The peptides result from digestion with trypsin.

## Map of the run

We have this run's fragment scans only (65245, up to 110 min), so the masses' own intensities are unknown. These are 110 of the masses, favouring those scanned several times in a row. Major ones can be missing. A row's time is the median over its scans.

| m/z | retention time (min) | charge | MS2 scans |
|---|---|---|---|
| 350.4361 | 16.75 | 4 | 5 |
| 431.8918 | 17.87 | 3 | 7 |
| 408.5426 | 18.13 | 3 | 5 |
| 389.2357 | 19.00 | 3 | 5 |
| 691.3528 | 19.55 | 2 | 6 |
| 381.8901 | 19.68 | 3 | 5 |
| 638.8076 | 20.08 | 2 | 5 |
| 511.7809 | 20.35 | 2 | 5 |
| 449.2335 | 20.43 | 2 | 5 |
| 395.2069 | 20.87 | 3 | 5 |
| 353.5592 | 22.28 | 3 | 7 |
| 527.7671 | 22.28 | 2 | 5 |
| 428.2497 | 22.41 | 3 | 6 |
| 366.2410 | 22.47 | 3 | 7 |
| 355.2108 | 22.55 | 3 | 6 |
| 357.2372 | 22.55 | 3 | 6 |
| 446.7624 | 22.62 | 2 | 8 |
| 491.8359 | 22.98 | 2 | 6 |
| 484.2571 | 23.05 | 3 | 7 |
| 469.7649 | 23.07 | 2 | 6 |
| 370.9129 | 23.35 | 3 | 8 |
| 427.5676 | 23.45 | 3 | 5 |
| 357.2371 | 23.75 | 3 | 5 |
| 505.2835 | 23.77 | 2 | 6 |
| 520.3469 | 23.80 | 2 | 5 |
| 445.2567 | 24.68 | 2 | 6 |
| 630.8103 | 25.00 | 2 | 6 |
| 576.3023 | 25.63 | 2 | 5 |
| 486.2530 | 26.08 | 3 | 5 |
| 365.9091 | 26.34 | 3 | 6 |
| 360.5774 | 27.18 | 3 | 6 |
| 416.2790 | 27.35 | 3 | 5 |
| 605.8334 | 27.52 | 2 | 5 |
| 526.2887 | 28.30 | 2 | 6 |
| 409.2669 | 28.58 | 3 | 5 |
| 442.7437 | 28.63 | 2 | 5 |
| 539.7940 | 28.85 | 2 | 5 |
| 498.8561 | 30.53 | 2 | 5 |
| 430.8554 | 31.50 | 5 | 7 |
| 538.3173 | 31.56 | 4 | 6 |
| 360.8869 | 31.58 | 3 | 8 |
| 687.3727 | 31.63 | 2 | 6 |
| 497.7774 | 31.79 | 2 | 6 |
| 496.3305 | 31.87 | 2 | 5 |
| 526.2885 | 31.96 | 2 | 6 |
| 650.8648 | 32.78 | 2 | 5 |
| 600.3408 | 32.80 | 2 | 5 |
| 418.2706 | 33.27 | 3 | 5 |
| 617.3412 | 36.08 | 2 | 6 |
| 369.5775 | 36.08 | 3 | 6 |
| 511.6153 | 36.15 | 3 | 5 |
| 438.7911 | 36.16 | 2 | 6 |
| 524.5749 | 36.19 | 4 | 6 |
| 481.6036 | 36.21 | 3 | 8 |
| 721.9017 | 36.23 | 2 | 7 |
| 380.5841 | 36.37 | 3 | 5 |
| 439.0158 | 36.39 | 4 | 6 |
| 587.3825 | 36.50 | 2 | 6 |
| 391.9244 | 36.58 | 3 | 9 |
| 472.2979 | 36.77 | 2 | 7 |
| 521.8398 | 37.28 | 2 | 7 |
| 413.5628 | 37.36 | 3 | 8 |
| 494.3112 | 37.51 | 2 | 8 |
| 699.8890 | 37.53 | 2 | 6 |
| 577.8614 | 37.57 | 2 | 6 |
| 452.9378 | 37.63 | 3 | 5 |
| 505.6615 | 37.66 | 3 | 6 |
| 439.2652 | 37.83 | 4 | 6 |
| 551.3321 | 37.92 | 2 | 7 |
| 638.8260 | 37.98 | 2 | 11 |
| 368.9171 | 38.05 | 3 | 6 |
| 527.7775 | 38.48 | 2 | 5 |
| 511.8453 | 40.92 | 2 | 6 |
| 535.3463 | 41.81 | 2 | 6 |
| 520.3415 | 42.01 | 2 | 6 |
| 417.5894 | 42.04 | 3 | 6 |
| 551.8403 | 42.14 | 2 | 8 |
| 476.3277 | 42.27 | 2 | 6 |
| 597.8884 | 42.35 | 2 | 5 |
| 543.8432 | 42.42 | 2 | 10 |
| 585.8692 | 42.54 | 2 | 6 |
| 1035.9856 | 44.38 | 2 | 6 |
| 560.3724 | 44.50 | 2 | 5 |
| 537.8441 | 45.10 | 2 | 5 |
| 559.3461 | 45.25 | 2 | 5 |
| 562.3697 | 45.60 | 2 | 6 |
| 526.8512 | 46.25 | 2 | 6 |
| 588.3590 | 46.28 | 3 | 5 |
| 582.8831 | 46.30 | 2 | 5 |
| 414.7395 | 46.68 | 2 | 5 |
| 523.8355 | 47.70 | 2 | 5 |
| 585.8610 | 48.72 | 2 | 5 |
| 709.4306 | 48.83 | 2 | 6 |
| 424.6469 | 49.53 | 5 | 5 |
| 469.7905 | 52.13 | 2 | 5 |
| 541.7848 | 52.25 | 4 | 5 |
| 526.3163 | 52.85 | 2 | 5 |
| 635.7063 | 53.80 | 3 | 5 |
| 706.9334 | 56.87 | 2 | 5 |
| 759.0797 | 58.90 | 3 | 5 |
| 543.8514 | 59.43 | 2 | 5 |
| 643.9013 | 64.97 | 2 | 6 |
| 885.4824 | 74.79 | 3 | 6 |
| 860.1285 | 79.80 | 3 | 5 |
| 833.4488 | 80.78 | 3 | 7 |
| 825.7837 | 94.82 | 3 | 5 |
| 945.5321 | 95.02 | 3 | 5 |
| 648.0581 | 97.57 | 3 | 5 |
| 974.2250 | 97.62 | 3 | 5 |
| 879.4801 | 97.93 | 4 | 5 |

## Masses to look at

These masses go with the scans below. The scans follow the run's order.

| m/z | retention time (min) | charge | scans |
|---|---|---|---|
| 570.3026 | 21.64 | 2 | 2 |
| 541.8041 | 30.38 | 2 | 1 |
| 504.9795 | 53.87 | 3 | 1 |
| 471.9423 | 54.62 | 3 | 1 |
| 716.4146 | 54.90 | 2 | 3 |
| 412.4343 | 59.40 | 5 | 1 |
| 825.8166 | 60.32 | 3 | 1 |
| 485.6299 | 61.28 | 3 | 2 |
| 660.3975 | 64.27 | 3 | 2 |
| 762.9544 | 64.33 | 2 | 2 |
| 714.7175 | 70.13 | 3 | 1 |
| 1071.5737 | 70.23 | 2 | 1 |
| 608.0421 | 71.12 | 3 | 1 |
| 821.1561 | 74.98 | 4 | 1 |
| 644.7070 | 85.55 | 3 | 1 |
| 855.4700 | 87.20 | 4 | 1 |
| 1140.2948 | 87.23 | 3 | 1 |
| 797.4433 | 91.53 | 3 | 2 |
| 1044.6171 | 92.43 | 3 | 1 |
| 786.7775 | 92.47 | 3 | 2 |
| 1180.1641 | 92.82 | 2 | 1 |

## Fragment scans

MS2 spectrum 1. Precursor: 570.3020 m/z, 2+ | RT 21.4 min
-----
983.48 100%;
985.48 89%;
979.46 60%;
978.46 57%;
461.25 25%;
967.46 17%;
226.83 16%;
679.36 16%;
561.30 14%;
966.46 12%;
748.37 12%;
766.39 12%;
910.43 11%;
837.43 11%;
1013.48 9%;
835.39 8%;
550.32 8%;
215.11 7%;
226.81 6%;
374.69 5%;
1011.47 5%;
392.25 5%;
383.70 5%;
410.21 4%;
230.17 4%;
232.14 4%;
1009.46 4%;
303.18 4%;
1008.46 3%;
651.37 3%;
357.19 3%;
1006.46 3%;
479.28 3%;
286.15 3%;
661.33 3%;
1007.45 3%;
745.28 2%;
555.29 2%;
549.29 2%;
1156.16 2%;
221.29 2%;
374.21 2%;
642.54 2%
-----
Possible identities:
1) (tmtpro)-SSAESAAGR [0.99]
Ion assignments: y2-NH3 215.11, y2 232.14, y3-NH3 286.15, y3 303.18, y4-NH3 357.19, y4 374.21, b1 392.25, y5 461.25, b2 479.28, b3 550.32, prec-H2O++ 561.30, a4 651.37, y7 661.33, b4 679.36, b5 766.39, b6 837.43

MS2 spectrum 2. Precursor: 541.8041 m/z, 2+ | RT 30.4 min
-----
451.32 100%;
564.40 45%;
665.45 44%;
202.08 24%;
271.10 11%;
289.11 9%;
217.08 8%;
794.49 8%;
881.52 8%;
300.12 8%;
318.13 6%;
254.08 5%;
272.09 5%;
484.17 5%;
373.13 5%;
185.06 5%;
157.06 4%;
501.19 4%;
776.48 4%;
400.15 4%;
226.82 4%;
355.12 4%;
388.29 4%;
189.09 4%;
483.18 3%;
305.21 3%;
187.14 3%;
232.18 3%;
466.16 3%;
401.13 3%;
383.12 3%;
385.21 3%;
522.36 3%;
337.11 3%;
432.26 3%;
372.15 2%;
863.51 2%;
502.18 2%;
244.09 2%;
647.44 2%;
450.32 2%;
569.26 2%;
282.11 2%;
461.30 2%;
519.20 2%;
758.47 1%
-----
Possible identities:
1) SNSETIK(tmtpro) [0.99]
Ion assignments: b2-NH3 185.06, int. SE-CO 189.09, b2 202.08, int. SE 217.08, b3-H2O 271.10, b3-NH3 272.09, b3 289.11, int. SET-H2O 300.12, tag ion 305.21, int. SET 318.13, b4-H2O 400.15, b4-NH3 401.13, y5-H2O++ 432.26, y1 451.32, b5-H2O 501.19, b5-NH3 502.18, b5 519.20, y2 564.40, y3-H2O 647.44, y3 665.45, y4-H2O 776.48, y4 794.49, y5-H2O 863.51, y5 881.52

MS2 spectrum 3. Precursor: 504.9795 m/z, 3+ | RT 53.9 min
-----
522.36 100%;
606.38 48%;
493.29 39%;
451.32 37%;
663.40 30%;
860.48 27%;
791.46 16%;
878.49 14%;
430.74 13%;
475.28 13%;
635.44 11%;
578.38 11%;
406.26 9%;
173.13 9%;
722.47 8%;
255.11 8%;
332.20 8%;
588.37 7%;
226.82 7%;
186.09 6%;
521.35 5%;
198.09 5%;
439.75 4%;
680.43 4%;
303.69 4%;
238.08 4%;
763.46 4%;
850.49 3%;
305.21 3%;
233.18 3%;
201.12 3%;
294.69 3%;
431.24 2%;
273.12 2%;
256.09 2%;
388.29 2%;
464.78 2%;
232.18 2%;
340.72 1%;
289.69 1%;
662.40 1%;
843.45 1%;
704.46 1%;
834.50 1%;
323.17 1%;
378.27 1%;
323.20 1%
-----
Possible identities:
1) (tmtpro)-TSLGQSIAK(tmtpro) [0.99]
Ion assignments: int. SL-CO 173.13, int. GQ 186.09, int. SL 201.12, int. GQS-H2O 255.11, int. GQS 273.12, tag ion 305.21, a1 378.27, b1 406.26, y1 451.32, b2-H2O 475.28, b2 493.29, y2 522.36, a3 578.38, b3-H2O 588.37, b3 606.38, y3 635.44, b4 663.40, y4-H2O 704.46, y4 722.47, a5 763.46, b5 791.46, a6 850.49, b6-H2O 860.48, b6 878.49

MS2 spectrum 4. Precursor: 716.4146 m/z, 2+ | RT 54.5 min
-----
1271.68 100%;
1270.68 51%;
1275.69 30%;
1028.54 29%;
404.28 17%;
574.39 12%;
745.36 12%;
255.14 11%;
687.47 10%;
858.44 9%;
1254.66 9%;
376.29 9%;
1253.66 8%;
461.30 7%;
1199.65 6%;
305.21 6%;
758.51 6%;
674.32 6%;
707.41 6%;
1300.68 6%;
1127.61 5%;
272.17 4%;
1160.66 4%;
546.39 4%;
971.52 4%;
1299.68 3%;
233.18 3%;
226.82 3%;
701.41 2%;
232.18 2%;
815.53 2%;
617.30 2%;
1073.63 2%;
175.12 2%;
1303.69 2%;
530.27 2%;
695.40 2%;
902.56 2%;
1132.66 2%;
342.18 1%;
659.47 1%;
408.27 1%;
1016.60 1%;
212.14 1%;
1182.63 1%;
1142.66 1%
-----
Possible identities:
1) (tmtpro)-VGLIAGSGGGSPR [0.99]
Ion assignments: y1 175.12, y2-NH3 255.14, y2 272.17, tag ion 305.21, y3-NH3 342.18, a1 376.29, b1 404.28, b2 461.30, y6 530.27, a3 546.39, b3 574.39, y7 617.30, a4 659.47, y8 674.32, b4 687.47, prec-H2O++ 707.41, y9 745.36, b5 758.51, b6 815.53, y10 858.44, b7 902.56, y11 971.52, b9 1016.60, y12 1028.54, b10 1073.63, a11 1132.66, b11-H2O 1142.66, b11 1160.66

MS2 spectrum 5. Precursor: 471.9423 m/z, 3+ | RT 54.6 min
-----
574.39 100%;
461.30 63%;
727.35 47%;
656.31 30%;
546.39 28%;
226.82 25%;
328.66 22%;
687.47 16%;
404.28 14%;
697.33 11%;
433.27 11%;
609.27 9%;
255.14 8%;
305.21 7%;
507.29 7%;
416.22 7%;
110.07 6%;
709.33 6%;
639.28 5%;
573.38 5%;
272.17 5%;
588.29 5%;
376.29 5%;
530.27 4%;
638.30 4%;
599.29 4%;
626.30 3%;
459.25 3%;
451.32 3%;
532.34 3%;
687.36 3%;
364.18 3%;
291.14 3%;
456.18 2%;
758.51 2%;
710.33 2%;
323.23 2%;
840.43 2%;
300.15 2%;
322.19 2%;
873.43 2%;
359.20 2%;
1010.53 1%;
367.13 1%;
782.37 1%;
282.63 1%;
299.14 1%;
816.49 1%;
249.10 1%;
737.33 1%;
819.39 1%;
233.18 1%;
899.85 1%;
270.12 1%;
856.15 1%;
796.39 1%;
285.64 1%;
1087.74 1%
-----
Relative to scan 4, this peptide measures about 18.01 Da lighter. The peaks in common include scan 4's b1, b2, b3, b4, b5, y2 and y6. Moved by the same mass: that scan's y7 to 599.29, y8 to 656.31, y9 to 727.35, y10 to 840.43, y12 to 1010.53.
Possible identities:
1) (tmtpro)-VGLIAGS(-h2o)GGGSPR [0.90]
Ion assignments: y2-NH3 255.14, y2 272.17, y7-H2O++ 291.14, y7++ 300.15, tag ion 305.21, y8++ 328.66, y3 359.20, y9++ 364.18, a1 376.29, b1 404.28, y4 416.22, b2 461.30, y6 530.27, a3 546.39, b3 574.39, y7 599.29, y8-H2O 638.30, y8-NH3 639.28, y8 656.31, b4 687.47, y9-H2O 709.33, y9-NH3 710.33, y9 727.35, b5 758.51, y10 840.43, y12 1010.53

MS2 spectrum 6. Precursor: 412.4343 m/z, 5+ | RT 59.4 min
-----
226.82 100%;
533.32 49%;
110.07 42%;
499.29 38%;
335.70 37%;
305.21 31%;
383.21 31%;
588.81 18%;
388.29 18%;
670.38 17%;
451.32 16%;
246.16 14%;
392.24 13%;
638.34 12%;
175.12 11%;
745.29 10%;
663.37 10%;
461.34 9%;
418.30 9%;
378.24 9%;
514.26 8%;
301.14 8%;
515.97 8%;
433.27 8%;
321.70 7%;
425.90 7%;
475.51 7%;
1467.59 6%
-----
Possible identities:
1) (tmtpro)-LN(deam)HLVDDK(tmtpro)MHAR [0.99]
Ion assignments: imm H 110.07, y1 175.12, y2 246.16, tag ion 305.21, b3++ 335.70, y3 383.21, b4++ 392.24, b1 418.30, y8+++ 425.90, y4 514.26, b2 533.32, y7++ 588.81, y8++ 638.34, int. DDK(tmtpro) 663.37, b3 670.38

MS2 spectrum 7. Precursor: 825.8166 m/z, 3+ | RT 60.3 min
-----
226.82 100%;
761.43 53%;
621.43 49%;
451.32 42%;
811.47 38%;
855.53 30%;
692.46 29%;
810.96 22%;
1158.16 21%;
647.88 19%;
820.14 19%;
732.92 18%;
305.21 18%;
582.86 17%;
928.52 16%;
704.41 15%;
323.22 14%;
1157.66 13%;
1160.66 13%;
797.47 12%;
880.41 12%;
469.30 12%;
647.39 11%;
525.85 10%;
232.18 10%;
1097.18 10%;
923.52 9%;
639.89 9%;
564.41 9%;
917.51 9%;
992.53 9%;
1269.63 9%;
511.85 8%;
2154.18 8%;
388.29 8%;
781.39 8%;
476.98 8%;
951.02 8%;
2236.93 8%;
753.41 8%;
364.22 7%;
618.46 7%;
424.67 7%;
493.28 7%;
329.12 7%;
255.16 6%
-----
Possible identities:
1) (tmtpro)-K(tmtpro)AEINENGGVYAGLK(tmtpro) [0.99]
Ion assignments: tag ion 305.21, y1 451.32, b3++ 469.30, b4++ 525.85, y2 564.41, b5++ 582.86, y3 621.43, b6++ 647.39, y4 692.46, b7++ 704.41, b8++ 732.92, b9++ 761.43, b10++ 810.96, b10++ 13C 811.47, prec-NH3+++ 820.14, y5 855.53

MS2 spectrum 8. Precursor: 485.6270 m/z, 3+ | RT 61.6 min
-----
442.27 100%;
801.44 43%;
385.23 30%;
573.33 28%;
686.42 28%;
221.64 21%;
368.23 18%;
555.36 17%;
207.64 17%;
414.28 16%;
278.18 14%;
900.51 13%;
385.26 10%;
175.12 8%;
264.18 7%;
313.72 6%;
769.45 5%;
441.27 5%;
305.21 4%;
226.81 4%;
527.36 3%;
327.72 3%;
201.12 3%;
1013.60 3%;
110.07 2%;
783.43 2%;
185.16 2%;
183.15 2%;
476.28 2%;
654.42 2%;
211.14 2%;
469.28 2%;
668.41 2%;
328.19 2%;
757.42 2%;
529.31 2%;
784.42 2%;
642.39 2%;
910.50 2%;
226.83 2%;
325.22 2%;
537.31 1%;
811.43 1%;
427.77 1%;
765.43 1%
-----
Possible identities:
1) (tmtpro)-HLVDLSTPLR [0.99]
Ion assignments: imm H 110.07, y1 175.12, int. PL-CO 183.15, int. LS 201.12, int. PL 211.14, b1++ 221.64, b2++ 278.18, tag ion 305.21, b3++ 327.72, int. LVD 328.19, y3-NH3 368.23, b4++ 385.23, y3 385.26, a1 414.28, int. LVDL 441.27, b1 442.27, y4-NH3 469.28, b6-H2O++ 476.28, a2 527.36, b2 555.36, y5 573.33, b3 654.42, y6-H2O 668.41, y6 686.42, b4 769.45, y7-H2O 783.43, y7-NH3 784.42, y7 801.44, y8 900.51, y9 1013.60

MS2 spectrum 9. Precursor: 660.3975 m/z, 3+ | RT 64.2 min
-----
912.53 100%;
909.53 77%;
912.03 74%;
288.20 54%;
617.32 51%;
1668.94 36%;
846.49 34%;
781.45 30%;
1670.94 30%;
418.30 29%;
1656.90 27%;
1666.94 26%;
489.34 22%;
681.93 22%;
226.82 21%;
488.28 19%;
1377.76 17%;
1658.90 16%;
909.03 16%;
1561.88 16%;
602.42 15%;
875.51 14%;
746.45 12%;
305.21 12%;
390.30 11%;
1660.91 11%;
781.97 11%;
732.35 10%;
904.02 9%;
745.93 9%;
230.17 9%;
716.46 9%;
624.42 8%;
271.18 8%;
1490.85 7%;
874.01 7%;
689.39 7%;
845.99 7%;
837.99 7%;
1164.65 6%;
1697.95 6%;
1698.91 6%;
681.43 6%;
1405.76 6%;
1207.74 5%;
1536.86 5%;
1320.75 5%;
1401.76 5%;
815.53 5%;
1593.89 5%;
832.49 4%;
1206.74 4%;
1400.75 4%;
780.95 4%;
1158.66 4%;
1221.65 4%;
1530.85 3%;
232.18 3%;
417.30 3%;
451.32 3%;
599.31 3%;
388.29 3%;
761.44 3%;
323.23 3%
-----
Possible identities:
1) (tmtpro)-IALGGVK(tmtpro)DEAEIR [0.99]
Ion assignments: y2-NH3 271.18, y2 288.20, tag ion 305.21, a1 390.30, b1 418.30, y4 488.28, b2 489.34, y5-H2O 599.31, b3 602.42, y5 617.32, b7++ 624.42, b8++ 681.93, y10++ 689.39, b5 716.46, y6 732.35, y11++ 745.93, b9++ 746.45, y12++ 781.45, b10++ 781.97, b6 815.53, b11-NH3++ 837.99, b11++ 846.49, y7 1164.65, y9 1320.75, y10 1377.76, y11 1490.85, y12 1561.88

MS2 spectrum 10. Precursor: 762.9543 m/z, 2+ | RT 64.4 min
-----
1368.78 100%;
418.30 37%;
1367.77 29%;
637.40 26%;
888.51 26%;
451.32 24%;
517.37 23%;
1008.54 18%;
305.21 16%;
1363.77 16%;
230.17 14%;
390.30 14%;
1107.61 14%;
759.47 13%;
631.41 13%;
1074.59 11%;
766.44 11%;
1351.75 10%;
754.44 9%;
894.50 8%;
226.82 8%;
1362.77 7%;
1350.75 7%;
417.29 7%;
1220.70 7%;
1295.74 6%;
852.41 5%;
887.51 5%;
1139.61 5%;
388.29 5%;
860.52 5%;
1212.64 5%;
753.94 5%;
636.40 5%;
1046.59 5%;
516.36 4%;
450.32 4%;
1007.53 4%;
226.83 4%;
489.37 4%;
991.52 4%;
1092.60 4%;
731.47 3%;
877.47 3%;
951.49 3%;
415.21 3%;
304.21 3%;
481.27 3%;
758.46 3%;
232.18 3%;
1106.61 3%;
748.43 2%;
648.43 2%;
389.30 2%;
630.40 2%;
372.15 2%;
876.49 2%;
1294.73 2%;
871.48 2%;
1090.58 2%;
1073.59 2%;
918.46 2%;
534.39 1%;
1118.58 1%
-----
Possible identities:
1) (tmtpro)-LVNQEWK(tmtpro) [0.99]
Ion assignments: tag ion 305.21, int. NQE 372.15, a1 390.30, b1 418.30, y1 451.32, a2 489.37, b2 517.37, b3 631.41, y2 637.40, a4 731.47, y3-H2O 748.43, prec-H2O++ 753.94, prec-NH3++ 754.44, b4 759.47, y3 766.44, a5 860.52, b5-NH3 871.48, y4-H2O 876.49, y4-NH3 877.47, b5 888.51, y4 894.50, y5-NH3 991.52, y5 1008.54, a6 1046.59, b6 1074.59, y6-NH3 1090.58, y6 1107.61

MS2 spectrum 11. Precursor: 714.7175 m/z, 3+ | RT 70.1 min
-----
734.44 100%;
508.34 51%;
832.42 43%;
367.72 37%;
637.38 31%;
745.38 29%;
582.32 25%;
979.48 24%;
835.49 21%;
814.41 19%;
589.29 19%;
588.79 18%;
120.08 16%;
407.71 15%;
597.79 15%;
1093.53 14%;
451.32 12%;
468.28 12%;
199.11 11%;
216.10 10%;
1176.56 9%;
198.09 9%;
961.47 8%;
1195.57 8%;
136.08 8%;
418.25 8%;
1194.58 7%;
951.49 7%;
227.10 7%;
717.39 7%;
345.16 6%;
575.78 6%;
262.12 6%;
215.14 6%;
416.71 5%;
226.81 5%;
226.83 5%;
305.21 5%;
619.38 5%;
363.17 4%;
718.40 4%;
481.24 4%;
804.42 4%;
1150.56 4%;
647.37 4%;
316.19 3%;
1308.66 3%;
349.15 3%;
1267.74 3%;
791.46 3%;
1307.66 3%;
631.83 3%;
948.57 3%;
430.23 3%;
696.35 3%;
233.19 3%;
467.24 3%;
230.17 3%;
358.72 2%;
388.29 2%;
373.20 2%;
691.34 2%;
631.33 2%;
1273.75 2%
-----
Possible identities:
1) (tmtpro)-YNYSFNTLTPEGK(tmtpro) [0.99]
Ion assignments: imm F 120.08, imm Y 136.08, int. NT-H2O 198.09, int. TP 199.11, int. TL 215.14, int. NT 216.10, int. PE 227.10, int. FN 262.12, tag ion 305.21, int. TLT 316.19, int. FNT-H2O 345.16, int. SFN 349.15, y4-H2O++ 358.72, int. FNT 363.17, y4++ 367.72, y5++ 418.25, int. NTLT 430.23, y1 451.32, b1 468.28, y2 508.34, b2 582.32, y3-H2O 619.38, y3 637.38, a3 717.39, y4 734.44, b3 745.38, a4 804.42, b4-H2O 814.41, b4 832.42, y5 835.49, y6 948.57, a5 951.49, b5-H2O 961.47, b5 979.48, b6 1093.53, b7-H2O 1176.56, b7 1194.58, b7 13C 1195.57, b8 1307.66, b8 13C 1308.66

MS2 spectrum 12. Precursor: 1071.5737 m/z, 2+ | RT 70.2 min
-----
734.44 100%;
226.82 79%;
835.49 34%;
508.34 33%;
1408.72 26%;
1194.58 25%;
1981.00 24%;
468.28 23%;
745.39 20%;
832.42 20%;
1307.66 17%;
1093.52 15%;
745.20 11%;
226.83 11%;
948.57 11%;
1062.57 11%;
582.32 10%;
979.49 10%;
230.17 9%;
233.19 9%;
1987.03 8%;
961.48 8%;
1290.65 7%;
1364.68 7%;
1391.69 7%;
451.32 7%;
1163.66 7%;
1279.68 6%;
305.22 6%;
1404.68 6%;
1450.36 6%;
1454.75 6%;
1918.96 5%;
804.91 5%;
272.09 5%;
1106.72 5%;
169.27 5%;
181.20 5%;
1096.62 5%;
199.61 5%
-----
Same neutral mass as scan 11, at another charge and at about the same time. Shared peaks include scan 11's b6, b7, b8, y1, y2, y4, y5 and y6.
Possible identities:
1) (tmtpro)-YNYSFNTLTPEGK(tmtpro) [0.99]
Ion assignments: tag ion 305.22, y1 451.32, b1 468.28, y2 508.34, b2 582.32, y4 734.44, b3 745.39, b4 832.42, y5 835.49, y6 948.57, b5-H2O 961.48, b5 979.49, prec-H2O++ 1062.57, b6 1093.52, y8 1163.66, b7 1194.58, b8-NH3 1290.65, b8 1307.66, b9-NH3 1391.69, b9 1408.72

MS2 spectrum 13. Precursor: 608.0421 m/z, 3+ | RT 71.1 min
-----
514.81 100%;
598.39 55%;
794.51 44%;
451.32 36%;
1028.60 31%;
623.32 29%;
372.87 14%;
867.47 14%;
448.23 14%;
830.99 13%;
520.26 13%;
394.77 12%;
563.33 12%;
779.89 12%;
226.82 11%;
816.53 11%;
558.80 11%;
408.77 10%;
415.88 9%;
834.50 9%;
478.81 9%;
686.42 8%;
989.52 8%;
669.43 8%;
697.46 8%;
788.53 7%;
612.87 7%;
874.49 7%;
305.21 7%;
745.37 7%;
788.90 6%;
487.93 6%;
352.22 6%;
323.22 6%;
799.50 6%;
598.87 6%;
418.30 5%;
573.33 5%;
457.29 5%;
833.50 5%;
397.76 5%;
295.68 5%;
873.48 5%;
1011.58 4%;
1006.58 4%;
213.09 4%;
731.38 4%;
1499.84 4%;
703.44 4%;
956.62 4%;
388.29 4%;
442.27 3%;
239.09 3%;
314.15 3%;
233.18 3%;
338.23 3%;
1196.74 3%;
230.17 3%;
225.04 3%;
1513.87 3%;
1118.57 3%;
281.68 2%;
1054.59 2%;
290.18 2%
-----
Possible identities:
1) (tmtpro)-REIIPDPVFK(tmtpro) [0.99]
Ion assignments: int. PD 213.09, b2++ 295.68, tag ion 305.21, b3++ 352.22, y4++ 397.76, b4++ 408.77, y1 451.32, b5++ 457.29, b6++ 514.81, b7++ 563.33, b2-NH3 573.33, y2 598.39, b8++ 612.87, y3 697.46, b3 703.44, a4 788.53, y4 794.51, b4-NH3 799.50, b4 816.53, y6 1006.58, b6-NH3 1011.58, b6 1028.60

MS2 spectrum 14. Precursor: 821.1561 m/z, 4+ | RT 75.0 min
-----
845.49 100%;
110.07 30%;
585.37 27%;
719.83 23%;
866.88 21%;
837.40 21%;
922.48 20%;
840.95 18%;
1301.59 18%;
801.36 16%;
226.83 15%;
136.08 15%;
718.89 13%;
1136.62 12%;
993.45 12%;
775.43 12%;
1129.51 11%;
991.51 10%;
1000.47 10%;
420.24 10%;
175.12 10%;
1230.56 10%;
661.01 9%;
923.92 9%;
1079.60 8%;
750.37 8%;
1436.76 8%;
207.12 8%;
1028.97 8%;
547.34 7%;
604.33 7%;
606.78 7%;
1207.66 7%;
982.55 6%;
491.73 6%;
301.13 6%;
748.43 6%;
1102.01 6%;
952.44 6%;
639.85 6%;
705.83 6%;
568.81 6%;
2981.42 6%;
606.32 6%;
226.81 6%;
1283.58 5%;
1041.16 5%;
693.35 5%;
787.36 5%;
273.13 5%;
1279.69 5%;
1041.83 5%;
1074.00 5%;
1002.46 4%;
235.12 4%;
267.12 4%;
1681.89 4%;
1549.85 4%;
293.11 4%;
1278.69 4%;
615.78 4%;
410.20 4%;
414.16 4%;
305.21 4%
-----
Possible identities:
1) (tmtpro)-DWSGSYETAHYMLGTAAGPHPYPTIVR [0.99]
Ion assignments: imm H 110.07, imm Y 136.08, y1 175.12, int. PH-CO 207.12, int. PH 235.12, int. HY-CO 273.13, int. YE 293.11, int. HY 301.13, tag ion 305.21, b1 420.24, y10++ 568.81, y5 585.37, y11++ 604.33, b2 606.32, y12++ 639.85, y18+++ 661.01, b3 693.35, y14++ 718.89, b10++ 719.83, y6 748.43, b4 750.37, y15++ 775.43, b11++ 801.36, b5 837.40, y16++ 840.95, y7 845.49, b12++ 866.88, y17++ 922.48, y8 982.55, b15-H2O++ 993.45, b6 1000.47, b15++ 1002.46, b16-H2O++ 1028.97, y9 1079.60, b18++ 1102.01, b7 1129.51, y10 1136.62, y11 1207.66, b8 1230.56, y12 1278.69, y12 13C 1279.69, b9-H2O 1283.58, b9 1301.59, y14 1436.76, y15 1549.85

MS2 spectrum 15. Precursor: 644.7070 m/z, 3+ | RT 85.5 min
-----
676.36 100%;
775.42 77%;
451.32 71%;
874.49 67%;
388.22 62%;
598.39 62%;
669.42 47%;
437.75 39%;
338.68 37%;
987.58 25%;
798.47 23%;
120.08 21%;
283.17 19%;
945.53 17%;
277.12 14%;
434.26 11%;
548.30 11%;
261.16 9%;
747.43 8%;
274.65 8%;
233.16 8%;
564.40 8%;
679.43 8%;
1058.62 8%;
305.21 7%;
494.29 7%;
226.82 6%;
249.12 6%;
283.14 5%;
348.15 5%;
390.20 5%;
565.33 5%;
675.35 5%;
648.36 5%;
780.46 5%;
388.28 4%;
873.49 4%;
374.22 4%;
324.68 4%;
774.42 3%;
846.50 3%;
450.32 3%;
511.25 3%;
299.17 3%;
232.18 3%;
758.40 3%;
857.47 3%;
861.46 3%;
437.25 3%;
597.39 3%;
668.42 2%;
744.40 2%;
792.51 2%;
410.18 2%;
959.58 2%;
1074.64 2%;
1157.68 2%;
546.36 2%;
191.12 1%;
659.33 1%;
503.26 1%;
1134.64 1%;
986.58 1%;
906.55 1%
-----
Possible identities:
1) (tmtpro)-ENQVVLFEAFK(tmtpro) [0.99]
Ion assignments: imm F 120.08, int. LF-CO 233.16, int. FE-CO 249.12, int. LF 261.16, int. FE 277.12, tag ion 305.21, int. FEA 348.15, int. LFE 390.20, b1 434.26, y1 451.32, b2 548.30, y2 598.39, a3 648.36, b3-NH3 659.33, y3 669.42, b3 676.36, a4 747.43, b4-NH3 758.40, b4 775.42, y4-H2O 780.46, y4 798.47, a5 846.50, b5-NH3 857.47, b5 874.49, y5 945.53, a6 959.58, b6 987.58, y6 1058.62, b7 1134.64, y7 1157.68

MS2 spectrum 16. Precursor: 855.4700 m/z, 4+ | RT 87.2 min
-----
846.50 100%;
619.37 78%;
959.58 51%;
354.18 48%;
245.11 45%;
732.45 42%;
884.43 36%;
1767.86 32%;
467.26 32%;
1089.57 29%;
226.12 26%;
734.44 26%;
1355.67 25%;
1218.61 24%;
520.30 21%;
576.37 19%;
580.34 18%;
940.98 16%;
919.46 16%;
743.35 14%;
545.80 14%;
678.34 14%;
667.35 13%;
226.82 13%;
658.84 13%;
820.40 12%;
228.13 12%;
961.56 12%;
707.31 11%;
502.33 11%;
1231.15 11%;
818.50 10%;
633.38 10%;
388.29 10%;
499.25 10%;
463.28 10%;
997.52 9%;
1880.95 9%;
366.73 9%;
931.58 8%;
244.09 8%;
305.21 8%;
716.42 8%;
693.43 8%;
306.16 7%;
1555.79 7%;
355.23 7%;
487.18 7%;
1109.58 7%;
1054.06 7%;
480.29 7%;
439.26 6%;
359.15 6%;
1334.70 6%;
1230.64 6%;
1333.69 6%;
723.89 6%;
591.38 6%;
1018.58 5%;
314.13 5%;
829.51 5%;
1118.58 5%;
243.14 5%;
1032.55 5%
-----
Possible identities:
1) (tmtpro)-GGTVLNIPQQLILPDTVHEGIVINSAEMR [0.99]
Ion assignments: int. PQ 226.12, int. LN 228.13, y4-NH3++ 245.11, tag ion 305.21, y2 306.16, int. PDT 314.13, int. PQQ 354.18, int. QLI 355.23, int. IPQQ 467.26, b3 520.30, int. PQQLI 580.34, a4 591.38, b4 619.37, y12++ 678.34, int. PQQLIL 693.43, y6 707.31, b5 732.45, a6 818.50, y7 820.40, b6 846.50, y16++ 884.43, y8 919.46, a7 931.58, y17++ 940.98, b7 959.58, y18++ 997.52, y9 1032.55, y19++ 1054.06, y10 1089.57, y20-NH3++ 1109.58, y11 1218.61, y22++ 1230.64, y22++ 13C 1231.15, y12 1355.67, y14 1555.79, y16 1767.86, y17 1880.95

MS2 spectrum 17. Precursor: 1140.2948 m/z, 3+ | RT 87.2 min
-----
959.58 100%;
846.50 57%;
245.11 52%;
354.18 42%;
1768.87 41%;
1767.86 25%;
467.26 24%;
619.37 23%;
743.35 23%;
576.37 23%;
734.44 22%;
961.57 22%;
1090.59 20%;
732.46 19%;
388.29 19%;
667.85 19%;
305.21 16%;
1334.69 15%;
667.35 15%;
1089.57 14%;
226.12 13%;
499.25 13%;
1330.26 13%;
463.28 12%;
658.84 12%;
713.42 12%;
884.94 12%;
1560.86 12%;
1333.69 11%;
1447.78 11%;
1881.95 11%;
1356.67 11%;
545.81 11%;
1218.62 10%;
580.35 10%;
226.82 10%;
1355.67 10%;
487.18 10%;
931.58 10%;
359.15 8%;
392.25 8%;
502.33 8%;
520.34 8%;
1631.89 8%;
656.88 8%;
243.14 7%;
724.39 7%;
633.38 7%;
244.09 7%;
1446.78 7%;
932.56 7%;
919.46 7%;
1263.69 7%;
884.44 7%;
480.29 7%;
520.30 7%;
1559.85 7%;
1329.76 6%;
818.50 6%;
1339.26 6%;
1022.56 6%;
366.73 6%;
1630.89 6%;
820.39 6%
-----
Same neutral mass as scan 16, at another charge and at about the same time. The peaks in common include scan 16's b7, y7, y8, y10, y11, y12, y16 and y16++.
Possible identities:
1) (tmtpro)-GGTVLNIPQQLILPDTVHEGIVINSAEMR [0.90]
Ion assignments: y4-NH3++ 245.11, tag ion 305.21, int. PQQ 354.18, int. IPQQ 467.26, b3 520.30, int. PQQLI 580.35, b4 619.37, b5 732.46, a6 818.50, y7 820.39, b6 846.50, y16++ 884.44, y16++ 13C 884.94, y8 919.46, a7 931.58, b7 959.58, y10 1089.57, y11 1218.62, y12 1355.67, y12 13C 1356.67, y16 1767.86, y16 13C 1768.87

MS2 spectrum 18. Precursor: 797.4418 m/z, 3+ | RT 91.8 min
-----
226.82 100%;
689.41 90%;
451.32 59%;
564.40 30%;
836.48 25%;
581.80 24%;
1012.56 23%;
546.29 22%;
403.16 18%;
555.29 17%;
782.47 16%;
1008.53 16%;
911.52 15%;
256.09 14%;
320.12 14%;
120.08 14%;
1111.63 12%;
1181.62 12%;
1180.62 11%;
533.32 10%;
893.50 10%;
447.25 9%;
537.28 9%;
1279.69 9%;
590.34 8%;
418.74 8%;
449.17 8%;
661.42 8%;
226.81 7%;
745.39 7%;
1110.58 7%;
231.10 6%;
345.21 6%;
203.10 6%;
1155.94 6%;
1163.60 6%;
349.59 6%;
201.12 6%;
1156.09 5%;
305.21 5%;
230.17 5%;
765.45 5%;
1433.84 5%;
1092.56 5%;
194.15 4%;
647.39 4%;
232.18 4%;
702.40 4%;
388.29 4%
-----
Possible identities:
1) (tmtpro)-IDGVFGDTAVVTEW(diox)LK(tmtpro) [0.90]
Ion assignments: imm F 120.08, int. VT 201.12, int. TE-CO 203.10, int. TE 231.10, tag ion 305.21, int. FGD 320.12, y4-H2O++ 447.25, int. TEW(diox) 449.17, y1 451.32, b2 533.32, y2 564.40, b3 590.34, a4 661.42, b4 689.41, y3-NH3 765.45, y3 782.47, b5 836.48, b6 893.50, y4 911.52, b7 1008.53, y5 1012.56, y6 1111.63, b9 1180.62, b9 13C 1181.62, b10 1279.69

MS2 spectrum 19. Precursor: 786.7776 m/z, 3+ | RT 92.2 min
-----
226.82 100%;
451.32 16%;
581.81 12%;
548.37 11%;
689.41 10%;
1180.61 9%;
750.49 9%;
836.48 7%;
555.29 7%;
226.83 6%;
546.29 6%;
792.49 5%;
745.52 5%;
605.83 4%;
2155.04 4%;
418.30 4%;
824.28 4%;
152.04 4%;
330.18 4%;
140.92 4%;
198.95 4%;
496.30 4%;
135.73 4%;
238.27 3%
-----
Compared with scan 18, the neutral mass is about 31.99 Da lighter. The peaks in common include scan 18's b4, b5, b9 and y1. Moved by the same mass: scan 18's y3 to 750.49.
Possible identities:
1) (tmtpro)-IDGVFGDTAVVTEWLK(tmtpro) [0.90]
Ion assignments: b1 418.30, y1 451.32, b4 689.41, y3 750.49, b5 836.48, b9 1180.61

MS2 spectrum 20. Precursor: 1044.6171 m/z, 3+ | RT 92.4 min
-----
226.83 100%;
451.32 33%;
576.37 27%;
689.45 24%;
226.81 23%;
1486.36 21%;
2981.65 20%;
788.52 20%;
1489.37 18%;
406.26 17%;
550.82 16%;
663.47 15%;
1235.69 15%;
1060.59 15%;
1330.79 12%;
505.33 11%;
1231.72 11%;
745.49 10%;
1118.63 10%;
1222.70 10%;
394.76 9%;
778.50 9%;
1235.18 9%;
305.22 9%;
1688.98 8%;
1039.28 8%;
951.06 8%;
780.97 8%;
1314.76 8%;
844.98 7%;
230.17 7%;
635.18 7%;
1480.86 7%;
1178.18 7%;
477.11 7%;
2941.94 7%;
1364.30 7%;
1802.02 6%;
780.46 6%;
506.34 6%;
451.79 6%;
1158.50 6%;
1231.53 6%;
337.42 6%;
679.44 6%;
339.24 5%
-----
Possible identities:
1) (tmtpro)-TVAIVNSELVLESDFK(tmtpro)DLVK(tmtpro) [0.99]
Ion assignments: tag ion 305.22, b1 406.26, y1 451.32, b2 505.33, b3 576.37, y3 663.47, y6++ 679.44, b4 689.45, y4 778.50, y8++ 780.46, y8++ 13C 780.97, b5 788.52, y9++ 844.98, y11++ 951.06, b8 1118.63, b9 1231.72, b17++ 1235.18, b17++ 13C 1235.69, b10 1330.79, y9 1688.98

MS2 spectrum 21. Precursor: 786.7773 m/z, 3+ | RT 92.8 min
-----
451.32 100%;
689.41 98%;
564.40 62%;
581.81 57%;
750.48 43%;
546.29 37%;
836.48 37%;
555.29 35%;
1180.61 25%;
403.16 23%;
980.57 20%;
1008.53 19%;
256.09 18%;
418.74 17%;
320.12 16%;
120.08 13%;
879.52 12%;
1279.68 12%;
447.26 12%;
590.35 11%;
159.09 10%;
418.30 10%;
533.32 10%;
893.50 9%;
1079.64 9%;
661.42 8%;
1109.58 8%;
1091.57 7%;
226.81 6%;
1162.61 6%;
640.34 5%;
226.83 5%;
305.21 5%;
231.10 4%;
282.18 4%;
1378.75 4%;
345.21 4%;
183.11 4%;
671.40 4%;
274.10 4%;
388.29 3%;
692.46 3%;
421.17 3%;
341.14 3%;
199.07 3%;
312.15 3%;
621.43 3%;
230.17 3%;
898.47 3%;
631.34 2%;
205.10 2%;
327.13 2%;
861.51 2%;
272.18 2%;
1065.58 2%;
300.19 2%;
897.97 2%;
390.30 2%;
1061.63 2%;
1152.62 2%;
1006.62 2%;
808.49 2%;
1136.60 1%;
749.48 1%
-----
The same precursor as scan 19. Shared peaks include scan 19's b1, b4, b5, b9, y1 and y3.
Possible identities:
1) (tmtpro)-IDGVFGDTAVVTEWLK(tmtpro) [0.99]
Ion assignments: imm F 120.08, imm W 159.09, int. FG 205.10, int. TE 231.10, int. GDT-H2O 256.09, int. GDT 274.10, int. VVT-H2O 282.18, int. VVT 300.19, tag ion 305.21, int. FGD 320.12, a1 390.30, b1 418.30, int. FGDT 421.17, y1 451.32, b2 533.32, y2 564.40, b3 590.35, a4 661.42, b4-H2O 671.40, b4 689.41, y3 750.48, a5 808.49, b5 836.48, y4-H2O 861.51, y4 879.52, b6 893.50, y5 980.57, b7 1008.53, y6-H2O 1061.63, y6 1079.64, b8-H2O 1091.57, b8 1109.58, a9 1152.62, b9-H2O 1162.61, b9 1180.61, b10 1279.68, b11 1378.75

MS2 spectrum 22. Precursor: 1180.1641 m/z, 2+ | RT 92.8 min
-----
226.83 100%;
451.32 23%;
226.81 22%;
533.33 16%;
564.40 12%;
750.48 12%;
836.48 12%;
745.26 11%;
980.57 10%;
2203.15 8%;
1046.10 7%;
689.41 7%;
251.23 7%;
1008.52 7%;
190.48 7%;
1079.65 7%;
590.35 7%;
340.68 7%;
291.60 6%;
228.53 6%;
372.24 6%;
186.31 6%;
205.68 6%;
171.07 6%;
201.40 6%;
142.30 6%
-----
Possible identities:
1) (tmtpro)-IDGVFGDTAVVTEWLK(tmtpro) isolated at M+1 [0.99]
Ion assignments: y1 451.32, b2 533.33, y2 564.40, b3 590.35, b4 689.41, y3 750.48, b5 836.48, y5 980.57, b7 1008.52, y6 1079.65

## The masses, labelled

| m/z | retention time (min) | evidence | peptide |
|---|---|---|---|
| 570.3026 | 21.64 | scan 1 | (tmtpro)-SSAESAAGR |
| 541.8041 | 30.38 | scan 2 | SNSETIK(tmtpro) |
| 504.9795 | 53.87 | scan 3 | (tmtpro)-TSLGQSIAK(tmtpro) |
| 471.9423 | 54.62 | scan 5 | (tmtpro)-VGLIAGS(-h2o)GGGSPR |
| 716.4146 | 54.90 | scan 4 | (tmtpro)-VGLIAGSGGGSPR |
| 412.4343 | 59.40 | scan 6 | (tmtpro)-LN(deam)HLVDDK(tmtpro)MHAR |
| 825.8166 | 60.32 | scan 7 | (tmtpro)-K(tmtpro)AEINENGGVYAGLK(tmtpro) |
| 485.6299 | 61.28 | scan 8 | (tmtpro)-HLVDLSTPLR |
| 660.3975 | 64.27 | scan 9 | (tmtpro)-IALGGVK(tmtpro)DEAEIR |
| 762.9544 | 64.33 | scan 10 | (tmtpro)-LVNQEWK(tmtpro) |
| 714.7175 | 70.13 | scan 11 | (tmtpro)-YNYSFNTLTPEGK(tmtpro) |
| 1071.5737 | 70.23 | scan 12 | (tmtpro)-YNYSFNTLTPEGK(tmtpro) |
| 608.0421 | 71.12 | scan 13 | (tmtpro)-REIIPDPVFK(tmtpro) |
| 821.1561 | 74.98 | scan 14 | (tmtpro)-DWSGSYETAHYMLGTAAGPHPYPTIVR |
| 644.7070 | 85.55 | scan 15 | (tmtpro)-ENQVVLFEAFK(tmtpro) |
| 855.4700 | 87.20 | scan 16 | (tmtpro)-GGTVLNIPQQLILPDTVHEGIVINSAEMR |
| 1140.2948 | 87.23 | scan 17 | (tmtpro)-GGTVLNIPQQLILPDTVHEGIVINSAEMR |
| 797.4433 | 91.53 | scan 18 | (tmtpro)-IDGVFGDTAVVTEW(diox)LK(tmtpro) |
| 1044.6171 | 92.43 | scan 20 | (tmtpro)-TVAIVNSELVLESDFK(tmtpro)DLVK(tmtpro) |
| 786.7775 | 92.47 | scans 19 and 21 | (tmtpro)-IDGVFGDTAVVTEWLK(tmtpro) |
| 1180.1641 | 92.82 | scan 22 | (tmtpro)-IDGVFGDTAVVTEWLK(tmtpro) isolated at M+1 |